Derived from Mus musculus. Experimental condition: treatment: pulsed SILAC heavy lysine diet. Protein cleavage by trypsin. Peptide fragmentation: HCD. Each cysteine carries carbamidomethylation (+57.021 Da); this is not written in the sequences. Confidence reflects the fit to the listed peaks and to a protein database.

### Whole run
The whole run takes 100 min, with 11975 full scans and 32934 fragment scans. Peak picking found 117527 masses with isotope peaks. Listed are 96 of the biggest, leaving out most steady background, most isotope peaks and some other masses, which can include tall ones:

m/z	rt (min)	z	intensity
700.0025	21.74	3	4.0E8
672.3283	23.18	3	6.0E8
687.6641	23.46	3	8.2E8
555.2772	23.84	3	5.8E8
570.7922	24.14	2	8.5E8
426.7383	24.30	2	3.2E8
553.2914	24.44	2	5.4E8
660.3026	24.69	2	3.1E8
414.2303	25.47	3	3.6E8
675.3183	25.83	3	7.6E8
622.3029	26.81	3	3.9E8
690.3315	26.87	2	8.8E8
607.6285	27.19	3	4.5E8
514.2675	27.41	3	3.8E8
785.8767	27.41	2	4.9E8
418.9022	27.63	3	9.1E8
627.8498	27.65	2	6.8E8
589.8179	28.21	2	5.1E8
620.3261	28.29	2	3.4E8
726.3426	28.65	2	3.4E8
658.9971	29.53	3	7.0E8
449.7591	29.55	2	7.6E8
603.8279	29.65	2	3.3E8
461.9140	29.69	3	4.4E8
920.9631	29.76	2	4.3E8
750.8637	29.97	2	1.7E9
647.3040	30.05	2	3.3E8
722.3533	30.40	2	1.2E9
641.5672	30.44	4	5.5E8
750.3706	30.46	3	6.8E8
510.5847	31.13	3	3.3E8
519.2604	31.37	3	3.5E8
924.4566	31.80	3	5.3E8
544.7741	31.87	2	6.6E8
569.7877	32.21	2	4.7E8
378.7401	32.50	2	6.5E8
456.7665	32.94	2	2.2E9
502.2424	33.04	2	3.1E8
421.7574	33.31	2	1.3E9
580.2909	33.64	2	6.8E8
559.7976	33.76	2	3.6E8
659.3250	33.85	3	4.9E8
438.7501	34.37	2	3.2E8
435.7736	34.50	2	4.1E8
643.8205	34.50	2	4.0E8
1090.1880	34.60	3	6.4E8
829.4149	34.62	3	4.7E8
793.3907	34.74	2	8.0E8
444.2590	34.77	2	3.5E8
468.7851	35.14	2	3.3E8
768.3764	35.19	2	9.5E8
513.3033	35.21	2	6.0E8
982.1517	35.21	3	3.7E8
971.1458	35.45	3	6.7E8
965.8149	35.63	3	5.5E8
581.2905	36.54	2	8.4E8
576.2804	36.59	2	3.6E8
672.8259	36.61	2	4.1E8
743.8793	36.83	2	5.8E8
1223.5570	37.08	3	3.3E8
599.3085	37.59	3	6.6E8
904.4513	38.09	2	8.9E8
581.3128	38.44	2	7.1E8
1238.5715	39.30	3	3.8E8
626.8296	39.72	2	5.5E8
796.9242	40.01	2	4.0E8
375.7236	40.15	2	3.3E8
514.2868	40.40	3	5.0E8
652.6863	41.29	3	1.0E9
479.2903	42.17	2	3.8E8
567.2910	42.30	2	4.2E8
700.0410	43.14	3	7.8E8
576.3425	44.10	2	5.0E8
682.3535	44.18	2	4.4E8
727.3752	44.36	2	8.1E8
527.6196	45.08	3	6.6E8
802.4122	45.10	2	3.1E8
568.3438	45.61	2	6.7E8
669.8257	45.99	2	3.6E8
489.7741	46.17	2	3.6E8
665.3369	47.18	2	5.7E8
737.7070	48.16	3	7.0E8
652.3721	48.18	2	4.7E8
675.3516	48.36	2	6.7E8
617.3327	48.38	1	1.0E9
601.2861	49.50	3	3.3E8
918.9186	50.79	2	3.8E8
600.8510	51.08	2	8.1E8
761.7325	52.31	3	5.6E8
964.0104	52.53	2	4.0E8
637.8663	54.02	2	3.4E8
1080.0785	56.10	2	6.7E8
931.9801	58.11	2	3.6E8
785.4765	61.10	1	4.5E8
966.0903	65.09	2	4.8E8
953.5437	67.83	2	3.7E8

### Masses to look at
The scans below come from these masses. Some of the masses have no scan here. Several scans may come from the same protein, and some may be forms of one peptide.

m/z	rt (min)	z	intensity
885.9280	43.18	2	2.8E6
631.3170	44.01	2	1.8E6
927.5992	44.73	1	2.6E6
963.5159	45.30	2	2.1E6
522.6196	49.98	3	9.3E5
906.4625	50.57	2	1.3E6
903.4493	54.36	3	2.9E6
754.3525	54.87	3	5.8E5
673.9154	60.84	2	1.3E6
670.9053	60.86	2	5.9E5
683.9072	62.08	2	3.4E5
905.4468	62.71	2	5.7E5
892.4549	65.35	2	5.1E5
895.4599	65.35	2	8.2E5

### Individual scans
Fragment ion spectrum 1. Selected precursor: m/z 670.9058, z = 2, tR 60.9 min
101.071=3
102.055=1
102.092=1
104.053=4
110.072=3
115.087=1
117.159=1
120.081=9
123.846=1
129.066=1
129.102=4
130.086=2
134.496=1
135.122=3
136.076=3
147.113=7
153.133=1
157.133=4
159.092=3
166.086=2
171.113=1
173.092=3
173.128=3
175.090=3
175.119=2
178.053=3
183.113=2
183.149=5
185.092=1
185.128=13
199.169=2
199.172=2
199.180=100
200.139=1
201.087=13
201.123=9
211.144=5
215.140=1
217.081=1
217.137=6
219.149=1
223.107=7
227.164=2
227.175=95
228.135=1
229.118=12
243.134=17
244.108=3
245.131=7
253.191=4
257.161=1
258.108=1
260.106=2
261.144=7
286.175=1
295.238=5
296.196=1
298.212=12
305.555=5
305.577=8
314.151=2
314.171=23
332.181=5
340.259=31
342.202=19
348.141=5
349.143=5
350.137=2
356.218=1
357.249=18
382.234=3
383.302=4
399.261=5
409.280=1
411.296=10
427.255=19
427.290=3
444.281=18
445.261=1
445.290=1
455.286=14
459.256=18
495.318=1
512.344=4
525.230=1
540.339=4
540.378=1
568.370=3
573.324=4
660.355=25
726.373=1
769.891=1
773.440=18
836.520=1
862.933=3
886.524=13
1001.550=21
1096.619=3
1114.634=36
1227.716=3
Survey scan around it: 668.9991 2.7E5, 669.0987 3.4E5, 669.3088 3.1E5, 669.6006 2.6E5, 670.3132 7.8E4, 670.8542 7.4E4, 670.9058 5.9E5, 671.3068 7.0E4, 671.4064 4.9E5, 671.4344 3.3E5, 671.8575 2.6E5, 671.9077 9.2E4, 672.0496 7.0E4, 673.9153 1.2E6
Assignment: IILDLISESPIK 99%
From: Heterogeneous nuclear ribonucleoprotein K (Hnrnpk, P61979)
Peak labels:
147.113  y1 +K
357.249  y3 +PI
444.281  y4 +S
573.324  y5 +E
660.355  y6 +S
773.440  y7 +I
886.524  y8 +L
1001.550  y9 +D
1114.634  y10 +L
1227.716  y11 +I
227.175  b2 +II
340.259  b3 +L
455.286  b4 +D
568.370  b5 +L
129.102  y1-H2O
130.086  y1-NH3
427.255  y4-NH3
1096.619  y10-H2O
199.180  a2
427.290  a4
540.378  a5
173.128  int(IS-CO)
183.113  int(IS-H2O)
183.149  int(PI-CO)
185.092  int(SP)
201.123  int(IS)
211.144  int(PI)
217.081  int(SE)
229.118  int(LD)
342.202  int(ILD)
102.055  imm(E)

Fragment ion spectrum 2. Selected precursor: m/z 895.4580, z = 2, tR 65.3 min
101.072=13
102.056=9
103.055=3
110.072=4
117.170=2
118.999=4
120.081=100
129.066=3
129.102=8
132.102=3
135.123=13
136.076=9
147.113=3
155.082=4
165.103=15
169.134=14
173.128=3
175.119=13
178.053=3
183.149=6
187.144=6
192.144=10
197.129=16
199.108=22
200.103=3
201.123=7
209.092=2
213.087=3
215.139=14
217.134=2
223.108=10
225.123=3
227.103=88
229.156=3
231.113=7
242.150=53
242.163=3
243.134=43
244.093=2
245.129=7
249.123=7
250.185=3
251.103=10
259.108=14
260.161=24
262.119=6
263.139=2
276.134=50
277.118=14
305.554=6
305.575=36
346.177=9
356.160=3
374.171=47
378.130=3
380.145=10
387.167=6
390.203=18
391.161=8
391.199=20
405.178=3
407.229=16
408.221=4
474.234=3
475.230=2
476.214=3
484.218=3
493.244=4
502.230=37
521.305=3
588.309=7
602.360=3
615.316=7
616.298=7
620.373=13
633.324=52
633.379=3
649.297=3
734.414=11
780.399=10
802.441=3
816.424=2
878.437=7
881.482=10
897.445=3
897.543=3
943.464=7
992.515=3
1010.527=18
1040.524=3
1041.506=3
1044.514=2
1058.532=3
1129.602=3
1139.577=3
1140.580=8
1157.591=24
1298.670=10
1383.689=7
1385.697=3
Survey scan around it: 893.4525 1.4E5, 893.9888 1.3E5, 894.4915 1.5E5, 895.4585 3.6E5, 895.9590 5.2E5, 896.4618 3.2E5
Assignment: LTGK(+6.02)DVNFEFPEFQL 99%
From: Small ribosomal subunit protein eS7 (Rps7, P62082)
Peak labels:
132.102  y1 +L
260.161  y2 +Q
407.229  y3 +F
633.324  y5 +PE
780.399  y6 +F
215.139  b2 +LT
521.305  b5 +GK(+6.02)D
620.373  b6 +V
734.414  b7 +N
881.482  b8 +F
1010.527  b9 +E
1157.591  b10 +F
1383.689  b12 +PE
242.150  y2-H2O
243.134  y2-NH3
390.203  y3-NH3
615.316  y5-H2O
616.298  y5-NH3
197.129  b2-H2O
602.360  b6-H2O
992.515  b9-H2O
1139.577  b10-H2O
187.144  a2
1129.602  a10
356.160  int(EFP-H2O)
374.171  int(EFP)
387.167  int(EFQ-H2O)
391.161  int(NFE)
405.178  int(EFQ)
408.221  int(TGK(+6.02)D)
476.214  int(DVNF)
502.230  int(PEFQ)
101.072  imm(Q)
102.056  imm(E)
120.081  imm(F)

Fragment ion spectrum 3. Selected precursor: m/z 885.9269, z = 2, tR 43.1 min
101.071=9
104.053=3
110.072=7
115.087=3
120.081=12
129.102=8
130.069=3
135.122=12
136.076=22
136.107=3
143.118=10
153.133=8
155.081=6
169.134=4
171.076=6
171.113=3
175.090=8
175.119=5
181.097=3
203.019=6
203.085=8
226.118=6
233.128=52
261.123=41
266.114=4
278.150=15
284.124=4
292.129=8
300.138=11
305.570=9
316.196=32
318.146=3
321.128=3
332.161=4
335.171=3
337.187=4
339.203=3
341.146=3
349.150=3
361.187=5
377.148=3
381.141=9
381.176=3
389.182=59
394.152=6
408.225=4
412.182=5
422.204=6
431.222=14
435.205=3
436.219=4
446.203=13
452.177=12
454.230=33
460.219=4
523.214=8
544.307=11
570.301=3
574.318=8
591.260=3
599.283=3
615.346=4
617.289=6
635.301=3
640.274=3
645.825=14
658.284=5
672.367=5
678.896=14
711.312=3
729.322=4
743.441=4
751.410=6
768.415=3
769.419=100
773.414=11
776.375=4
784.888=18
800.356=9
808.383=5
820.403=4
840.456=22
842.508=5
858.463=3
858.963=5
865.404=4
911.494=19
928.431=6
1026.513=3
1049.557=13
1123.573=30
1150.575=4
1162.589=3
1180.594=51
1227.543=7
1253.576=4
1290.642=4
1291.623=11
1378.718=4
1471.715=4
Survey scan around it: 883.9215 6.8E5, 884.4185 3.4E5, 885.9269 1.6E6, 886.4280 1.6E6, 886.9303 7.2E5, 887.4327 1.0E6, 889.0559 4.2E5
Assignment: MAPYQGPDAAPGALDYK(+6.02) 99%
From: Alpha-actinin-4 (Actn4, P57780)
Peak labels:
153.133  y1 +K(+6.02)
316.196  y2 +Y
431.222  y3 +D
544.307  y4 +L
615.346  y5 +A
672.367  y6 +G
769.419  y7 +P
840.456  y8 +A
911.494  y9 +A
1026.513  y10 +D
1123.573  y11 +P
1180.594  y12 +G
1471.715  y14 +YQ
784.888  y15++ +P
820.403  y16++ +A
203.085  b2 +MA
300.138  b3 +P
591.260  b5 +YQ
1227.543  b13
135.122  y1-H2O
136.107  y1-NH3
751.410  y7-H2O
1162.589  y12-H2O
1290.642  y13-H2O
1291.623  y13-NH3
645.825  y13-H2O++
776.375  y15-NH3++
175.090  a2
155.081  int(GP)
226.118  int(APG)
233.128  int(PY-CO)
261.123  int(PY)
284.124  int(PDA)
292.129  int(YQ)
332.161  int(APY)
339.203  int(PGAL)
341.146  int(GPDA)
349.150  int(YQG)
389.182  int(PYQ)
446.203  int(PYQG)
454.230  int(PGALD)
460.219  int(APYQ)
617.289  int(PGALDY)
658.284  int(PYQGPD)
101.071  imm(Q)
104.053  imm(M)
136.076  imm(Y)

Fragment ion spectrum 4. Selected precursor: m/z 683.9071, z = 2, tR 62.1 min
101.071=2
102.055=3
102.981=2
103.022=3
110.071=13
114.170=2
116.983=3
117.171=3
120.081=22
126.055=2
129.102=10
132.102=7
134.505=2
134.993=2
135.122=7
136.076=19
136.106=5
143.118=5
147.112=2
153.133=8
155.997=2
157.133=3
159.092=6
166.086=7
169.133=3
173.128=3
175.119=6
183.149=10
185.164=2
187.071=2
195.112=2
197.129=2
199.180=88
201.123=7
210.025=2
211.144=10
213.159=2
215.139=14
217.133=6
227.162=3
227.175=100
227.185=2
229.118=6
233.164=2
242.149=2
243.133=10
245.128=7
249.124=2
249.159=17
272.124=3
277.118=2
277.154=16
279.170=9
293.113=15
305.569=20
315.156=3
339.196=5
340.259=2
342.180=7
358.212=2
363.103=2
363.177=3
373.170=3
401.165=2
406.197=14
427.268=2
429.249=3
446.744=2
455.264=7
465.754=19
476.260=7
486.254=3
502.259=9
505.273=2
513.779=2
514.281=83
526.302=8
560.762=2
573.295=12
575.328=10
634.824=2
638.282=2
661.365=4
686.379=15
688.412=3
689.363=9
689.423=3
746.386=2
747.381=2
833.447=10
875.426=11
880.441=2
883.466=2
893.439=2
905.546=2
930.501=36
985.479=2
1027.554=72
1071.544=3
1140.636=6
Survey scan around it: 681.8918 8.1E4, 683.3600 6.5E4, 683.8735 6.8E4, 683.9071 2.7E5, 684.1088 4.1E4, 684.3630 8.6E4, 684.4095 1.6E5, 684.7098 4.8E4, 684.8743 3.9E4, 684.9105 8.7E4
Assignment: IIIPPFLAYGEK(+6.02) 99%
From: Peptidyl-prolyl cis-trans isomerase FKBP10 (Fkbp10, Q61576)
Peak labels:
153.133  y1 +K(+6.02)
339.196  y3 +GE
502.259  y4 +Y
573.295  y5 +A
686.379  y6 +L
833.447  y7 +F
930.501  y8 +P
465.754  y8++
1027.554  y9 +P
514.281  y9++
1140.636  y10 +I
227.175  b2 +II
340.259  b3 +I
135.122  y1-H2O
136.106  y1-NH3
505.273  y9-H2O++
199.180  a2
183.149  int(IP-CO)
187.071  int(GE)
195.112  int(PP)
211.144  int(IP)
217.133  int(PF-CO)
245.128  int(PF)
342.180  int(PPF)
358.212  int(PFL)
429.249  int(PFLA)
455.264  int(IPPF)
526.302  int(PPFLA)
689.363  int(PPFLAY)
102.055  imm(E)
120.081  imm(F)
136.076  imm(Y)

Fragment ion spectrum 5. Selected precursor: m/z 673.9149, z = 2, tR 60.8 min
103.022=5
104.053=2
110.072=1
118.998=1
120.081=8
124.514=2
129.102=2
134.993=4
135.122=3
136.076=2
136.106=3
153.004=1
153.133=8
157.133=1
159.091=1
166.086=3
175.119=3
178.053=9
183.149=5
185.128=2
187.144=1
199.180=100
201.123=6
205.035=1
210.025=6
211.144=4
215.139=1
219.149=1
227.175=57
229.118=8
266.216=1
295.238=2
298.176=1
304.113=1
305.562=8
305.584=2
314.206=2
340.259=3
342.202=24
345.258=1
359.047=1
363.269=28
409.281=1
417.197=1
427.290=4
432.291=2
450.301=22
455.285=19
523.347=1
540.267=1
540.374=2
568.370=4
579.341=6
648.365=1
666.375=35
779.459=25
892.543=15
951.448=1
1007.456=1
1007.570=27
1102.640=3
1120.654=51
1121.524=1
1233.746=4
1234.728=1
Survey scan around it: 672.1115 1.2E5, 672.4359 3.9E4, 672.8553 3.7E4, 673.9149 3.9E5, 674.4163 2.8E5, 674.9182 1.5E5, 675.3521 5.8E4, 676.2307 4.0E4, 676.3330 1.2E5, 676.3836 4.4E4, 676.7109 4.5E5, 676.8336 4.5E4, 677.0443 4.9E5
Compared with scan 1, this peptide measures about 6.02 Da heavier. The peaks in common include scan 1's b2, b3, b4 and b5. Moved by the same mass: that scan's y1 to 153.133, y3 to 363.269, y4 to 450.301, y5 to 579.341, y6 to 666.375.
Assignment: IILDLISESPIK(+6.02) 99%
From: Heterogeneous nuclear ribonucleoprotein K (Hnrnpk, P61979)
Peak labels:
153.133  y1 +K(+6.02)
266.216  y2 +I
363.269  y3 +P
450.301  y4 +S
579.341  y5 +E
666.375  y6 +S
779.459  y7 +I
892.543  y8 +L
1007.570  y9 +D
1120.654  y10 +L
1233.746  y11 +I
227.175  b2 +II
340.259  b3 +L
455.285  b4 +D
568.370  b5 +L
135.122  y1-H2O
136.106  y1-NH3
345.258  y3-H2O
432.291  y4-H2O
648.365  y6-H2O
1102.640  y10-H2O
199.180  a2
427.290  a4
540.374  a5
183.149  int(PI-CO)
201.123  int(IS)
211.144  int(PI)
229.118  int(LD)
298.176  int(SPI)
304.113  int(SES)
314.206  int(LIS)
342.202  int(ILD)
417.197  int(ISES)

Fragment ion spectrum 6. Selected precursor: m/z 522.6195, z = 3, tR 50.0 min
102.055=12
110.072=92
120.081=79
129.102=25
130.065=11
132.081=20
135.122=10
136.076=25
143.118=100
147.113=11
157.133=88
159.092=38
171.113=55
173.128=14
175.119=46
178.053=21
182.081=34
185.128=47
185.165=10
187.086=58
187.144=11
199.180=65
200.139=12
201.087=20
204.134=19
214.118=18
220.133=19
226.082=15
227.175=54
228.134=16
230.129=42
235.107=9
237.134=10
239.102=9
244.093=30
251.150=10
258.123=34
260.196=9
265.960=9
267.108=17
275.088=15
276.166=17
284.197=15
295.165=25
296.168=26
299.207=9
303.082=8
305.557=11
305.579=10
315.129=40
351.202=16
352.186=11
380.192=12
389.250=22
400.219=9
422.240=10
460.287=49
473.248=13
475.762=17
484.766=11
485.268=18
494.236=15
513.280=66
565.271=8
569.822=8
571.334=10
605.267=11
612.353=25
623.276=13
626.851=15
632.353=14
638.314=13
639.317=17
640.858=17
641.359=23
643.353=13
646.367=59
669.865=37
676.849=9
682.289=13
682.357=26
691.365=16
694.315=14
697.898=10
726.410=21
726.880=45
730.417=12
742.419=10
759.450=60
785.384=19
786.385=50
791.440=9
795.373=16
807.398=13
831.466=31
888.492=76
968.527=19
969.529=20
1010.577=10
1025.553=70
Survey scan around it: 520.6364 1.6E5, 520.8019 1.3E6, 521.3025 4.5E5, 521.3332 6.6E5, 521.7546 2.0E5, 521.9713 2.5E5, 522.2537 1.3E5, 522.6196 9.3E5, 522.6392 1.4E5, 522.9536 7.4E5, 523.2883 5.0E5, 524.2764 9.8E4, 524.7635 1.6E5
Assignment: LAENIHELWALTR 99%
From: Ryanodine receptor 1 (Ryr1, E9PZQ0)
Peak labels:
175.119  y1 +R
276.166  y2 +T
389.250  y3 +L
460.287  y4 +A
646.367  y5 +W
759.450  y6 +L
888.492  y7 +E
1025.553  y8 +H
513.280  y8++
569.822  y9++ +I
691.365  y11++ +EN
726.880  y12++ +A
185.128  b2 +LA
807.398  b7
742.419  y6-NH3
682.357  y11-H2O++
157.133  a2
315.129  int(AEN)
380.192  int(IHE)
494.236  int(ENIH)
102.055  imm(E)
110.072  imm(H)
159.092  imm(W)

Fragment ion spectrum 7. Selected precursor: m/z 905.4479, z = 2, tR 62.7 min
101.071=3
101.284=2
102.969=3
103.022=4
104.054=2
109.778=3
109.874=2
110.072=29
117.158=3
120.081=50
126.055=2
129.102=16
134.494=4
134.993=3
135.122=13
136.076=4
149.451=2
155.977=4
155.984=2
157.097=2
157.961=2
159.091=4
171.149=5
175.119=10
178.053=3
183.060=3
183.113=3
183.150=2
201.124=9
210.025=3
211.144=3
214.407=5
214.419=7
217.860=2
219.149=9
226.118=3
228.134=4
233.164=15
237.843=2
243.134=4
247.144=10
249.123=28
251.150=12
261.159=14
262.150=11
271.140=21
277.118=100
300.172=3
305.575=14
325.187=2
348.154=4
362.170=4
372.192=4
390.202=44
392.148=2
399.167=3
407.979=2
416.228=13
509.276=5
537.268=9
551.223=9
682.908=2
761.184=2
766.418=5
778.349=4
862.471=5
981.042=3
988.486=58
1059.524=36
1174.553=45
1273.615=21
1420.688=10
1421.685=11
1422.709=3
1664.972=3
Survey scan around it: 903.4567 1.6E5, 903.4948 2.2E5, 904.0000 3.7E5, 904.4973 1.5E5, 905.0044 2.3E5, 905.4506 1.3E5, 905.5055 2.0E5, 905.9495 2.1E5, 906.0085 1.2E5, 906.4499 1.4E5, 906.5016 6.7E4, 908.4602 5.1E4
Assignment: FEIFVDAPLNICESR 99%
From: Bifunctional 3'-phosphoadenosine 5'-phosphosulfate synthase 2 (Papss2, O88428)
Peak labels:
175.119  y1 +R
262.150  y2 +S
551.223  y4 +CE
778.349  y6 +NI
988.486  y8 +PL
1059.524  y9 +A
1174.553  y10 +D
1273.615  y11 +V
1420.688  y12 +F
277.118  b2 +FE
390.202  b3 +I
537.268  b4 +F
372.192  b3-H2O
249.123  a2
509.276  a4
183.150  int(PL-CO)
211.144  int(PL)
219.149  int(FV-CO)
228.134  int(LN)
233.164  int(IF-CO)
243.134  int(EI)
247.144  int(FV)
261.159  int(IF)
325.187  int(PLN)
362.170  int(FVD)
120.081  imm(F)
1421.685  y12 iso1

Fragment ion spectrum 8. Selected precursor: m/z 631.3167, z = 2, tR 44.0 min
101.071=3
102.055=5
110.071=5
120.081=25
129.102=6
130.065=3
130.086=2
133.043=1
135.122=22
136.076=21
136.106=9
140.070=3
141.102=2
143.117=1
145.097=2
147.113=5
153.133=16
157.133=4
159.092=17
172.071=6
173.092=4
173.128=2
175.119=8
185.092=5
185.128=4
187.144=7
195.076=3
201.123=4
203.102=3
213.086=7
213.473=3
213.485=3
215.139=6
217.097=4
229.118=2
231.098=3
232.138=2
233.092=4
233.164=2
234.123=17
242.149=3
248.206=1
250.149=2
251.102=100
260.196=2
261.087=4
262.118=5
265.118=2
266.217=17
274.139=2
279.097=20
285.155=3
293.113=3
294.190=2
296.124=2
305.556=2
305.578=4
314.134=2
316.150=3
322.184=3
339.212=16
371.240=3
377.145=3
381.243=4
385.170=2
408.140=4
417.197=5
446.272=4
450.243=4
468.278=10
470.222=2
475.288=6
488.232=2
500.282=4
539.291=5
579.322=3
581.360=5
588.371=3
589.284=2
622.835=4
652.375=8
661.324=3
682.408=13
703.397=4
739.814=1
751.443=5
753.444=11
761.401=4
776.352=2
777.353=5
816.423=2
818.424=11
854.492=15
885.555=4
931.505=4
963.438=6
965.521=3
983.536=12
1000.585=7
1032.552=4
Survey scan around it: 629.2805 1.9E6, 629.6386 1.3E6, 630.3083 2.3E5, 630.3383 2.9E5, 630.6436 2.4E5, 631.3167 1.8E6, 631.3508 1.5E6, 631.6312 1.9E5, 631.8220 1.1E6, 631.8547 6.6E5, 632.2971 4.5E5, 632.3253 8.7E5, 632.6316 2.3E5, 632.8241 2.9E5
Assignment: DYETATLSDIK(+6.02) 99%
From: Alpha-actinin-4 (Actn4, P57780)
Peak labels:
153.133  y1 +K(+6.02)
266.217  y2 +I
381.243  y3 +D
468.278  y4 +S
581.360  y5 +L
682.408  y6 +T
753.444  y7 +A
854.492  y8 +T
983.536  y9 +E
279.097  b2 +DY
408.140  b3 +E
135.122  y1-H2O
136.106  y1-NH3
248.206  y2-H2O
965.521  y9-H2O
261.087  b2-H2O
776.352  b7-H2O
251.102  a2
145.097  int(TA-CO)
173.092  int(TA)
173.128  int(LS-CO)
187.144  int(TL-CO)
201.123  int(LS)
203.102  int(ET-CO)
213.086  int(ET-H2O)
215.139  int(TL)
229.118  int(DI)
231.098  int(ET)
265.118  int(YE-CO)
274.139  int(TAT)
293.113  int(YE)
316.150  int(LSD)
417.197  int(TLSD)
102.055  imm(E)
136.076  imm(Y)

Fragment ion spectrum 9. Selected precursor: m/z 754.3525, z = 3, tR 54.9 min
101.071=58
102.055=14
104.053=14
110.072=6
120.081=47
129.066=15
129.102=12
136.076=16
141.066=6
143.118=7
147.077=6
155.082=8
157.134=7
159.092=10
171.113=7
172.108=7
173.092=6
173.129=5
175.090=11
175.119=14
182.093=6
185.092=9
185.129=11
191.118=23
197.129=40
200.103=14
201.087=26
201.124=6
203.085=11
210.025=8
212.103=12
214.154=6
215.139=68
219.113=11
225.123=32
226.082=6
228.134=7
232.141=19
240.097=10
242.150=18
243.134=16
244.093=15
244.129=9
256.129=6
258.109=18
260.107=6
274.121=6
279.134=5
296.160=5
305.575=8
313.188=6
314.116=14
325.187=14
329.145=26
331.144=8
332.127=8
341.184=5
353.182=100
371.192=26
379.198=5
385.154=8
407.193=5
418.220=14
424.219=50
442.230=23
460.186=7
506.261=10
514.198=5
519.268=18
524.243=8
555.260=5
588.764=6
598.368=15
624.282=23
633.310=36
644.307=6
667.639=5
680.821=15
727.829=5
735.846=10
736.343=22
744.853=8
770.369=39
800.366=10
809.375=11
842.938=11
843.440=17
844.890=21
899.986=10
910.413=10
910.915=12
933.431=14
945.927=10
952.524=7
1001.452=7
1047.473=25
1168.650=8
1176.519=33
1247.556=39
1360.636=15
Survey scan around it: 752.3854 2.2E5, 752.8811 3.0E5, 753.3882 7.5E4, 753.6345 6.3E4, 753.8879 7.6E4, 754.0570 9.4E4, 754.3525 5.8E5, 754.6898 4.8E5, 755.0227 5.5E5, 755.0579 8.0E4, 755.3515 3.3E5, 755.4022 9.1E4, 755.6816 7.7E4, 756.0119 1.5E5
Assignment: ELQAMAEQLAENYHNTWGR 99%
From: Ryanodine receptor 1 (Ryr1, E9PZQ0)
Peak labels:
175.119  y1 +R
232.141  y2 +G
418.220  y3 +W
519.268  y4 +T
633.310  y5 +N
770.369  y6 +H
933.431  y7 +Y
1047.473  y8 +N
524.243  y8++
1176.519  y9 +E
588.764  y9++
1247.556  y10 +A
624.282  y10++
1360.636  y11 +L
680.821  y11++
744.853  y12++ +Q
809.375  y13++ +E
844.890  y14++ +A
910.413  y15++ +M
945.927  y16++ +A
243.134  b2 +EL
371.192  b3 +Q
442.230  b4 +A
644.307  b6 +MA
735.846  y12-H2O++
736.343  y12-NH3++
800.366  y13-H2O++
1001.452  y17-NH3++
225.123  b2-H2O
353.182  b3-H2O
424.219  b4-H2O
555.260  b5-H2O
102.055  a1
215.139  a2
157.134  int(LA-CO)
172.108  int(QA-CO)
173.092  int(AE-CO)
175.090  int(AM-CO)
185.129  int(LA)
200.103  int(QA)
201.087  int(AE)
203.085  int(AM)
214.154  int(LQ-CO)
226.082  int(EN-H2O)
240.097  int(EQ-H2O)
242.150  int(LQ)
244.093  int(EN)
258.109  int(EQ)
274.121  int(AMA)
313.188  int(LQA)
314.116  int(MAE-H2O)
329.145  int(AEQ)
331.144  int(QAM)
332.127  int(MAE)
460.186  int(MAEQ)
101.071  imm(Q)
104.053  imm(M)
110.072  imm(H)
136.076  imm(Y)
159.092  imm(W)
910.915  y15++ iso1

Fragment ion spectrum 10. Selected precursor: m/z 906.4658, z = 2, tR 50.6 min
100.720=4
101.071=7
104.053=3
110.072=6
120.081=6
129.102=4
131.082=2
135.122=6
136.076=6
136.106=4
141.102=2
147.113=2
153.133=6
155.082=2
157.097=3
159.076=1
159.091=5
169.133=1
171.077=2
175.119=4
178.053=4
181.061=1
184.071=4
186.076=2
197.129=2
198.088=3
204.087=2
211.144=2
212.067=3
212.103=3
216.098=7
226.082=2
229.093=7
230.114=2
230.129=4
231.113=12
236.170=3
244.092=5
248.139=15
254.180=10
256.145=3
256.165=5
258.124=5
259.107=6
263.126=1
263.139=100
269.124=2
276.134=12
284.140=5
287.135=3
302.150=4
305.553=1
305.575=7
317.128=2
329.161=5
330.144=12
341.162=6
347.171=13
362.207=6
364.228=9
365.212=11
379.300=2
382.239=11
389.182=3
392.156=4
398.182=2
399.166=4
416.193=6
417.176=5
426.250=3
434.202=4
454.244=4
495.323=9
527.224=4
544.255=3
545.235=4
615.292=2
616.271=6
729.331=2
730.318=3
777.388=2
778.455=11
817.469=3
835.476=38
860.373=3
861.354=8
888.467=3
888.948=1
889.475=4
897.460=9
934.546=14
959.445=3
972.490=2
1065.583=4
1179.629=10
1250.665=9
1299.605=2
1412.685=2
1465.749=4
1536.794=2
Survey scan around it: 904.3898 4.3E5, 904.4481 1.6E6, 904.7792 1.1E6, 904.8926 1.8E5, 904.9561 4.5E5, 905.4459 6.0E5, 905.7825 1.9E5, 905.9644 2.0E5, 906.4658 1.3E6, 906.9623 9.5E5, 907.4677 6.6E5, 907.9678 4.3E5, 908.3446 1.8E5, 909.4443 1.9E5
Assignment: QFASQANMVGPWIQTK(+6.02) 99%
From: Alpha-actinin-4 (Actn4, P57780)
Peak labels:
153.133  y1 +K(+6.02)
254.180  y2 +T
382.239  y3 +Q
495.323  y4 +I
778.455  y6 +PW
835.476  y7 +G
934.546  y8 +V
1065.583  y9 +M
1179.629  y10 +N
1250.665  y11 +A
1465.749  y13 +SQ
1536.794  y14 +A
276.134  b2 +QF
347.171  b3 +A
434.202  b4 +S
135.122  y1-H2O
136.106  y1-NH3
236.170  y2-H2O
364.228  y3-H2O
365.212  y3-NH3
817.469  y7-H2O
258.124  b2-H2O
259.107  b2-NH3
329.161  b3-H2O
330.144  b3-NH3
416.193  b4-H2O
417.176  b4-NH3
544.255  b5-H2O
545.235  b5-NH3
615.292  b6-H2O
616.271  b6-NH3
729.331  b7-H2O
730.318  b7-NH3
860.373  b8-H2O
861.354  b8-NH3
959.445  b9-H2O
1412.685  b13-H2O
101.071  a1
248.139  a2
897.460  precursor-H2O++
129.102  int(VG-CO)
131.082  int(AS-CO)
155.082  int(GP)
157.097  int(VG)
159.076  int(AS)
198.088  int(SQ-H2O)
212.103  int(QT-H2O)
216.098  int(SQ)
230.114  int(QT)
256.145  int(PW-CO)
269.124  int(ASQ-H2O)
284.140  int(PW)
287.135  int(ASQ)
317.128  int(ANM)
341.162  int(GPW)
454.244  int(GPWI)
104.053  imm(M)
120.081  imm(F)
159.091  imm(W)

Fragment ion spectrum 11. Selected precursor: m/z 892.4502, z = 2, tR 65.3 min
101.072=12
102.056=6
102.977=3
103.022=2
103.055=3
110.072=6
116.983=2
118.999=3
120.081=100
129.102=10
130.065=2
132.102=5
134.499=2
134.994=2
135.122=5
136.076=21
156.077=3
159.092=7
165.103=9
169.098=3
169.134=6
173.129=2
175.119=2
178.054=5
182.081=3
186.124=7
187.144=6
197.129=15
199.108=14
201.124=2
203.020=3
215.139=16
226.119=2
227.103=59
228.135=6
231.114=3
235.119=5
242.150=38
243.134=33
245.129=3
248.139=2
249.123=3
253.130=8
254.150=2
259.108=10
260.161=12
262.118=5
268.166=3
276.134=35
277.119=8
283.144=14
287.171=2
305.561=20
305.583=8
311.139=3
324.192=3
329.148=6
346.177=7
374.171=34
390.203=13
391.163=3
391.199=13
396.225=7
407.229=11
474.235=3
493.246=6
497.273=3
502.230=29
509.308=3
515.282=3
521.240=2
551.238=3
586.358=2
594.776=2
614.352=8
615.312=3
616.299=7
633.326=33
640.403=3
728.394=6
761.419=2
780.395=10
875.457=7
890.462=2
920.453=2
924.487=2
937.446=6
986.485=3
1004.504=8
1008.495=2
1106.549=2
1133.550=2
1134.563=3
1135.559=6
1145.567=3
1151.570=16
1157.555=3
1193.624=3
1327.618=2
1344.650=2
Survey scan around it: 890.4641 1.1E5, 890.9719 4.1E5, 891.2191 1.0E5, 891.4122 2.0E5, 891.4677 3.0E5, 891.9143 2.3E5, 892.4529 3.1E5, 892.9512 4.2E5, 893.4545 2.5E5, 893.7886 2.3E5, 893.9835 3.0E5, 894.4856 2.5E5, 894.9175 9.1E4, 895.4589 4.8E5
Relative to scan 2, this peptide measures about 6.02 Da lighter. The peaks in common include that scan's b2, y1, y2, y3, y5 and y6. Shifted by that mass: that scan's b5 to 515.282, b6 to 614.352, b7 to 728.394, b8 to 875.457, b9 to 1004.504.
Assignment: LTGKDVNFEFPEFQL 99%
From: Small ribosomal subunit protein eS7 (Rps7, P62082)
Peak labels:
132.102  y1 +L
260.161  y2 +Q
407.229  y3 +F
633.326  y5 +PE
780.395  y6 +F
215.139  b2 +LT
515.282  b5 +GKD
614.352  b6 +V
728.394  b7 +N
875.457  b8 +F
1004.504  b9 +E
1151.570  b10 +F
242.150  y2-H2O
243.134  y2-NH3
390.203  y3-NH3
615.312  y5-H2O
616.299  y5-NH3
197.129  b2-H2O
254.150  b3-H2O
497.273  b5-H2O
187.144  a2
586.358  a6
287.171  int(TGK)
329.148  int(DVN)
374.171  int(EFP)
391.163  int(NFE)
502.230  int(PEFQ)
521.240  int(FEFP)
101.072  imm(Q)
102.056  imm(E)
120.081  imm(F)

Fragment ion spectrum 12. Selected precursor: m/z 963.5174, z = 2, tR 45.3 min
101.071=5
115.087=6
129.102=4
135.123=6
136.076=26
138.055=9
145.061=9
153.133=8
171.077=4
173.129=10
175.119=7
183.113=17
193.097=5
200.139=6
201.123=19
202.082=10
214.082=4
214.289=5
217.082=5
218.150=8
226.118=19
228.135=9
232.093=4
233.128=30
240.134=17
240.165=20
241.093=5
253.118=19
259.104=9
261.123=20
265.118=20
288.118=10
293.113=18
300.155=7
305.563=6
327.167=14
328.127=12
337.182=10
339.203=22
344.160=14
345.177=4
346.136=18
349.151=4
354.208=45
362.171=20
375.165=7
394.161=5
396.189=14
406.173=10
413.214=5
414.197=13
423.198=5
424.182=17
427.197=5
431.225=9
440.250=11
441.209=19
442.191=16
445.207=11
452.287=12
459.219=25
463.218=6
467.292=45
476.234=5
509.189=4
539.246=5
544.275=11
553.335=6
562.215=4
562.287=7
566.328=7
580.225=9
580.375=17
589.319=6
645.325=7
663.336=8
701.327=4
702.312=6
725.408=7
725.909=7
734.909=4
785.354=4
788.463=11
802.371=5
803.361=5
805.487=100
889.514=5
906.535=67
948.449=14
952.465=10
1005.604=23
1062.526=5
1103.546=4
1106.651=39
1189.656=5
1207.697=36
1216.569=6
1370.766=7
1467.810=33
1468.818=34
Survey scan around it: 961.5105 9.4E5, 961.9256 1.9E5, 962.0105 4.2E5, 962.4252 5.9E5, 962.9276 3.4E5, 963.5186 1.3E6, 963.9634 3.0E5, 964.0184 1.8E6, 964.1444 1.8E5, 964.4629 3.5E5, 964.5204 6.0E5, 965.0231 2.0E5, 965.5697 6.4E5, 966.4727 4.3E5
Assignment: LSGSNPYTTVTPQIINSK(+6.02) 99%
From: Alpha-actinin-4 (Actn4, P57780)
Peak labels:
153.133  y1 +K(+6.02)
240.165  y2 +S
354.208  y3 +N
467.292  y4 +I
580.375  y5 +I
805.487  y7 +PQ
906.535  y8 +T
1005.604  y9 +V
1106.651  y10 +T
1207.697  y11 +T
1370.766  y12 +Y
1467.810  y13 +P
201.123  b2 +LS
345.177  b4 +GS
459.219  b5 +N
135.123  y1-H2O
337.182  y3-NH3
788.463  y7-NH3
889.514  y8-NH3
725.408  y13-H2O++
183.113  b2-H2O
240.134  b3-H2O
327.167  b4-H2O
441.209  b5-H2O
442.191  b5-NH3
539.246  b6-NH3
701.327  b7-H2O
702.312  b7-NH3
802.371  b8-H2O
803.361  b8-NH3
1103.546  b11-H2O
173.129  a2
431.225  a5
145.061  int(SG)
200.139  int(IN-CO)
202.082  int(SN)
214.082  int(SGS-H2O)
226.118  int(PQ)
228.135  int(IN)
232.093  int(SGS)
233.128  int(PY-CO)
241.093  int(GSN-H2O)
259.104  int(GSN)
261.123  int(PY)
265.118  int(YT)
339.203  int(PQI)
344.160  int(PYT-H2O)
346.136  int(SGSN)
362.171  int(PYT)
375.165  int(NPY)
440.250  int(TPQI)
452.287  int(PQII)
463.218  int(PYTT)
562.287  int(PYTTV)
566.328  int(PQIIN)
663.336  int(PYTTVT)
101.071  imm(Q)
136.076  imm(Y)
725.909  y13-H2O++ iso1
1468.818  y13 iso1

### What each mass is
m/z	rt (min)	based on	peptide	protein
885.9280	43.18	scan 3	MAPYQGPDAAPGALDYK(+6.02)	Actn4
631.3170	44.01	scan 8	DYETATLSDIK(+6.02)	Actn4
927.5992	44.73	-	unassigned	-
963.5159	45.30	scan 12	LSGSNPYTTVTPQIINSK(+6.02)	Actn4
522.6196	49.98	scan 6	LAENIHELWALTR	Ryr1
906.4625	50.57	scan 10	QFASQANMVGPWIQTK(+6.02)	Actn4
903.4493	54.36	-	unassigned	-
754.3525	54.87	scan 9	ELQAMAEQLAENYHNTWGR	Ryr1
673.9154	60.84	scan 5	IILDLISESPIK(+6.02)	Hnrnpk
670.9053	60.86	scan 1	IILDLISESPIK	Hnrnpk
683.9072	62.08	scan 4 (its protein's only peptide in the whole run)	IIIPPFLAYGEK(+6.02)	Fkbp10 (rests on one peptide)
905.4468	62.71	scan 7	FEIFVDAPLNICESR	Papss2
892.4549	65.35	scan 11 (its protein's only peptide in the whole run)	LTGKDVNFEFPEFQL	Rps7 (rests on one peptide)
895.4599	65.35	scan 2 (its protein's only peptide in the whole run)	LTGK(+6.02)DVNFEFPEFQL	Rps7 (rests on one peptide)

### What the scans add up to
- Scans 3, 8, 10 and 12: 4 peptides of Alpha-actinin-4 (Actn4, P57780). These scans cover residues 441-451, 606-623, 654-669 and 884-900 of its 912 residues.
- Scans 6 and 9: 2 peptides of Ryanodine receptor 1 (Ryr1, E9PZQ0). These scans cover residues 875-887 and 2871-2889 of its 5035 residues.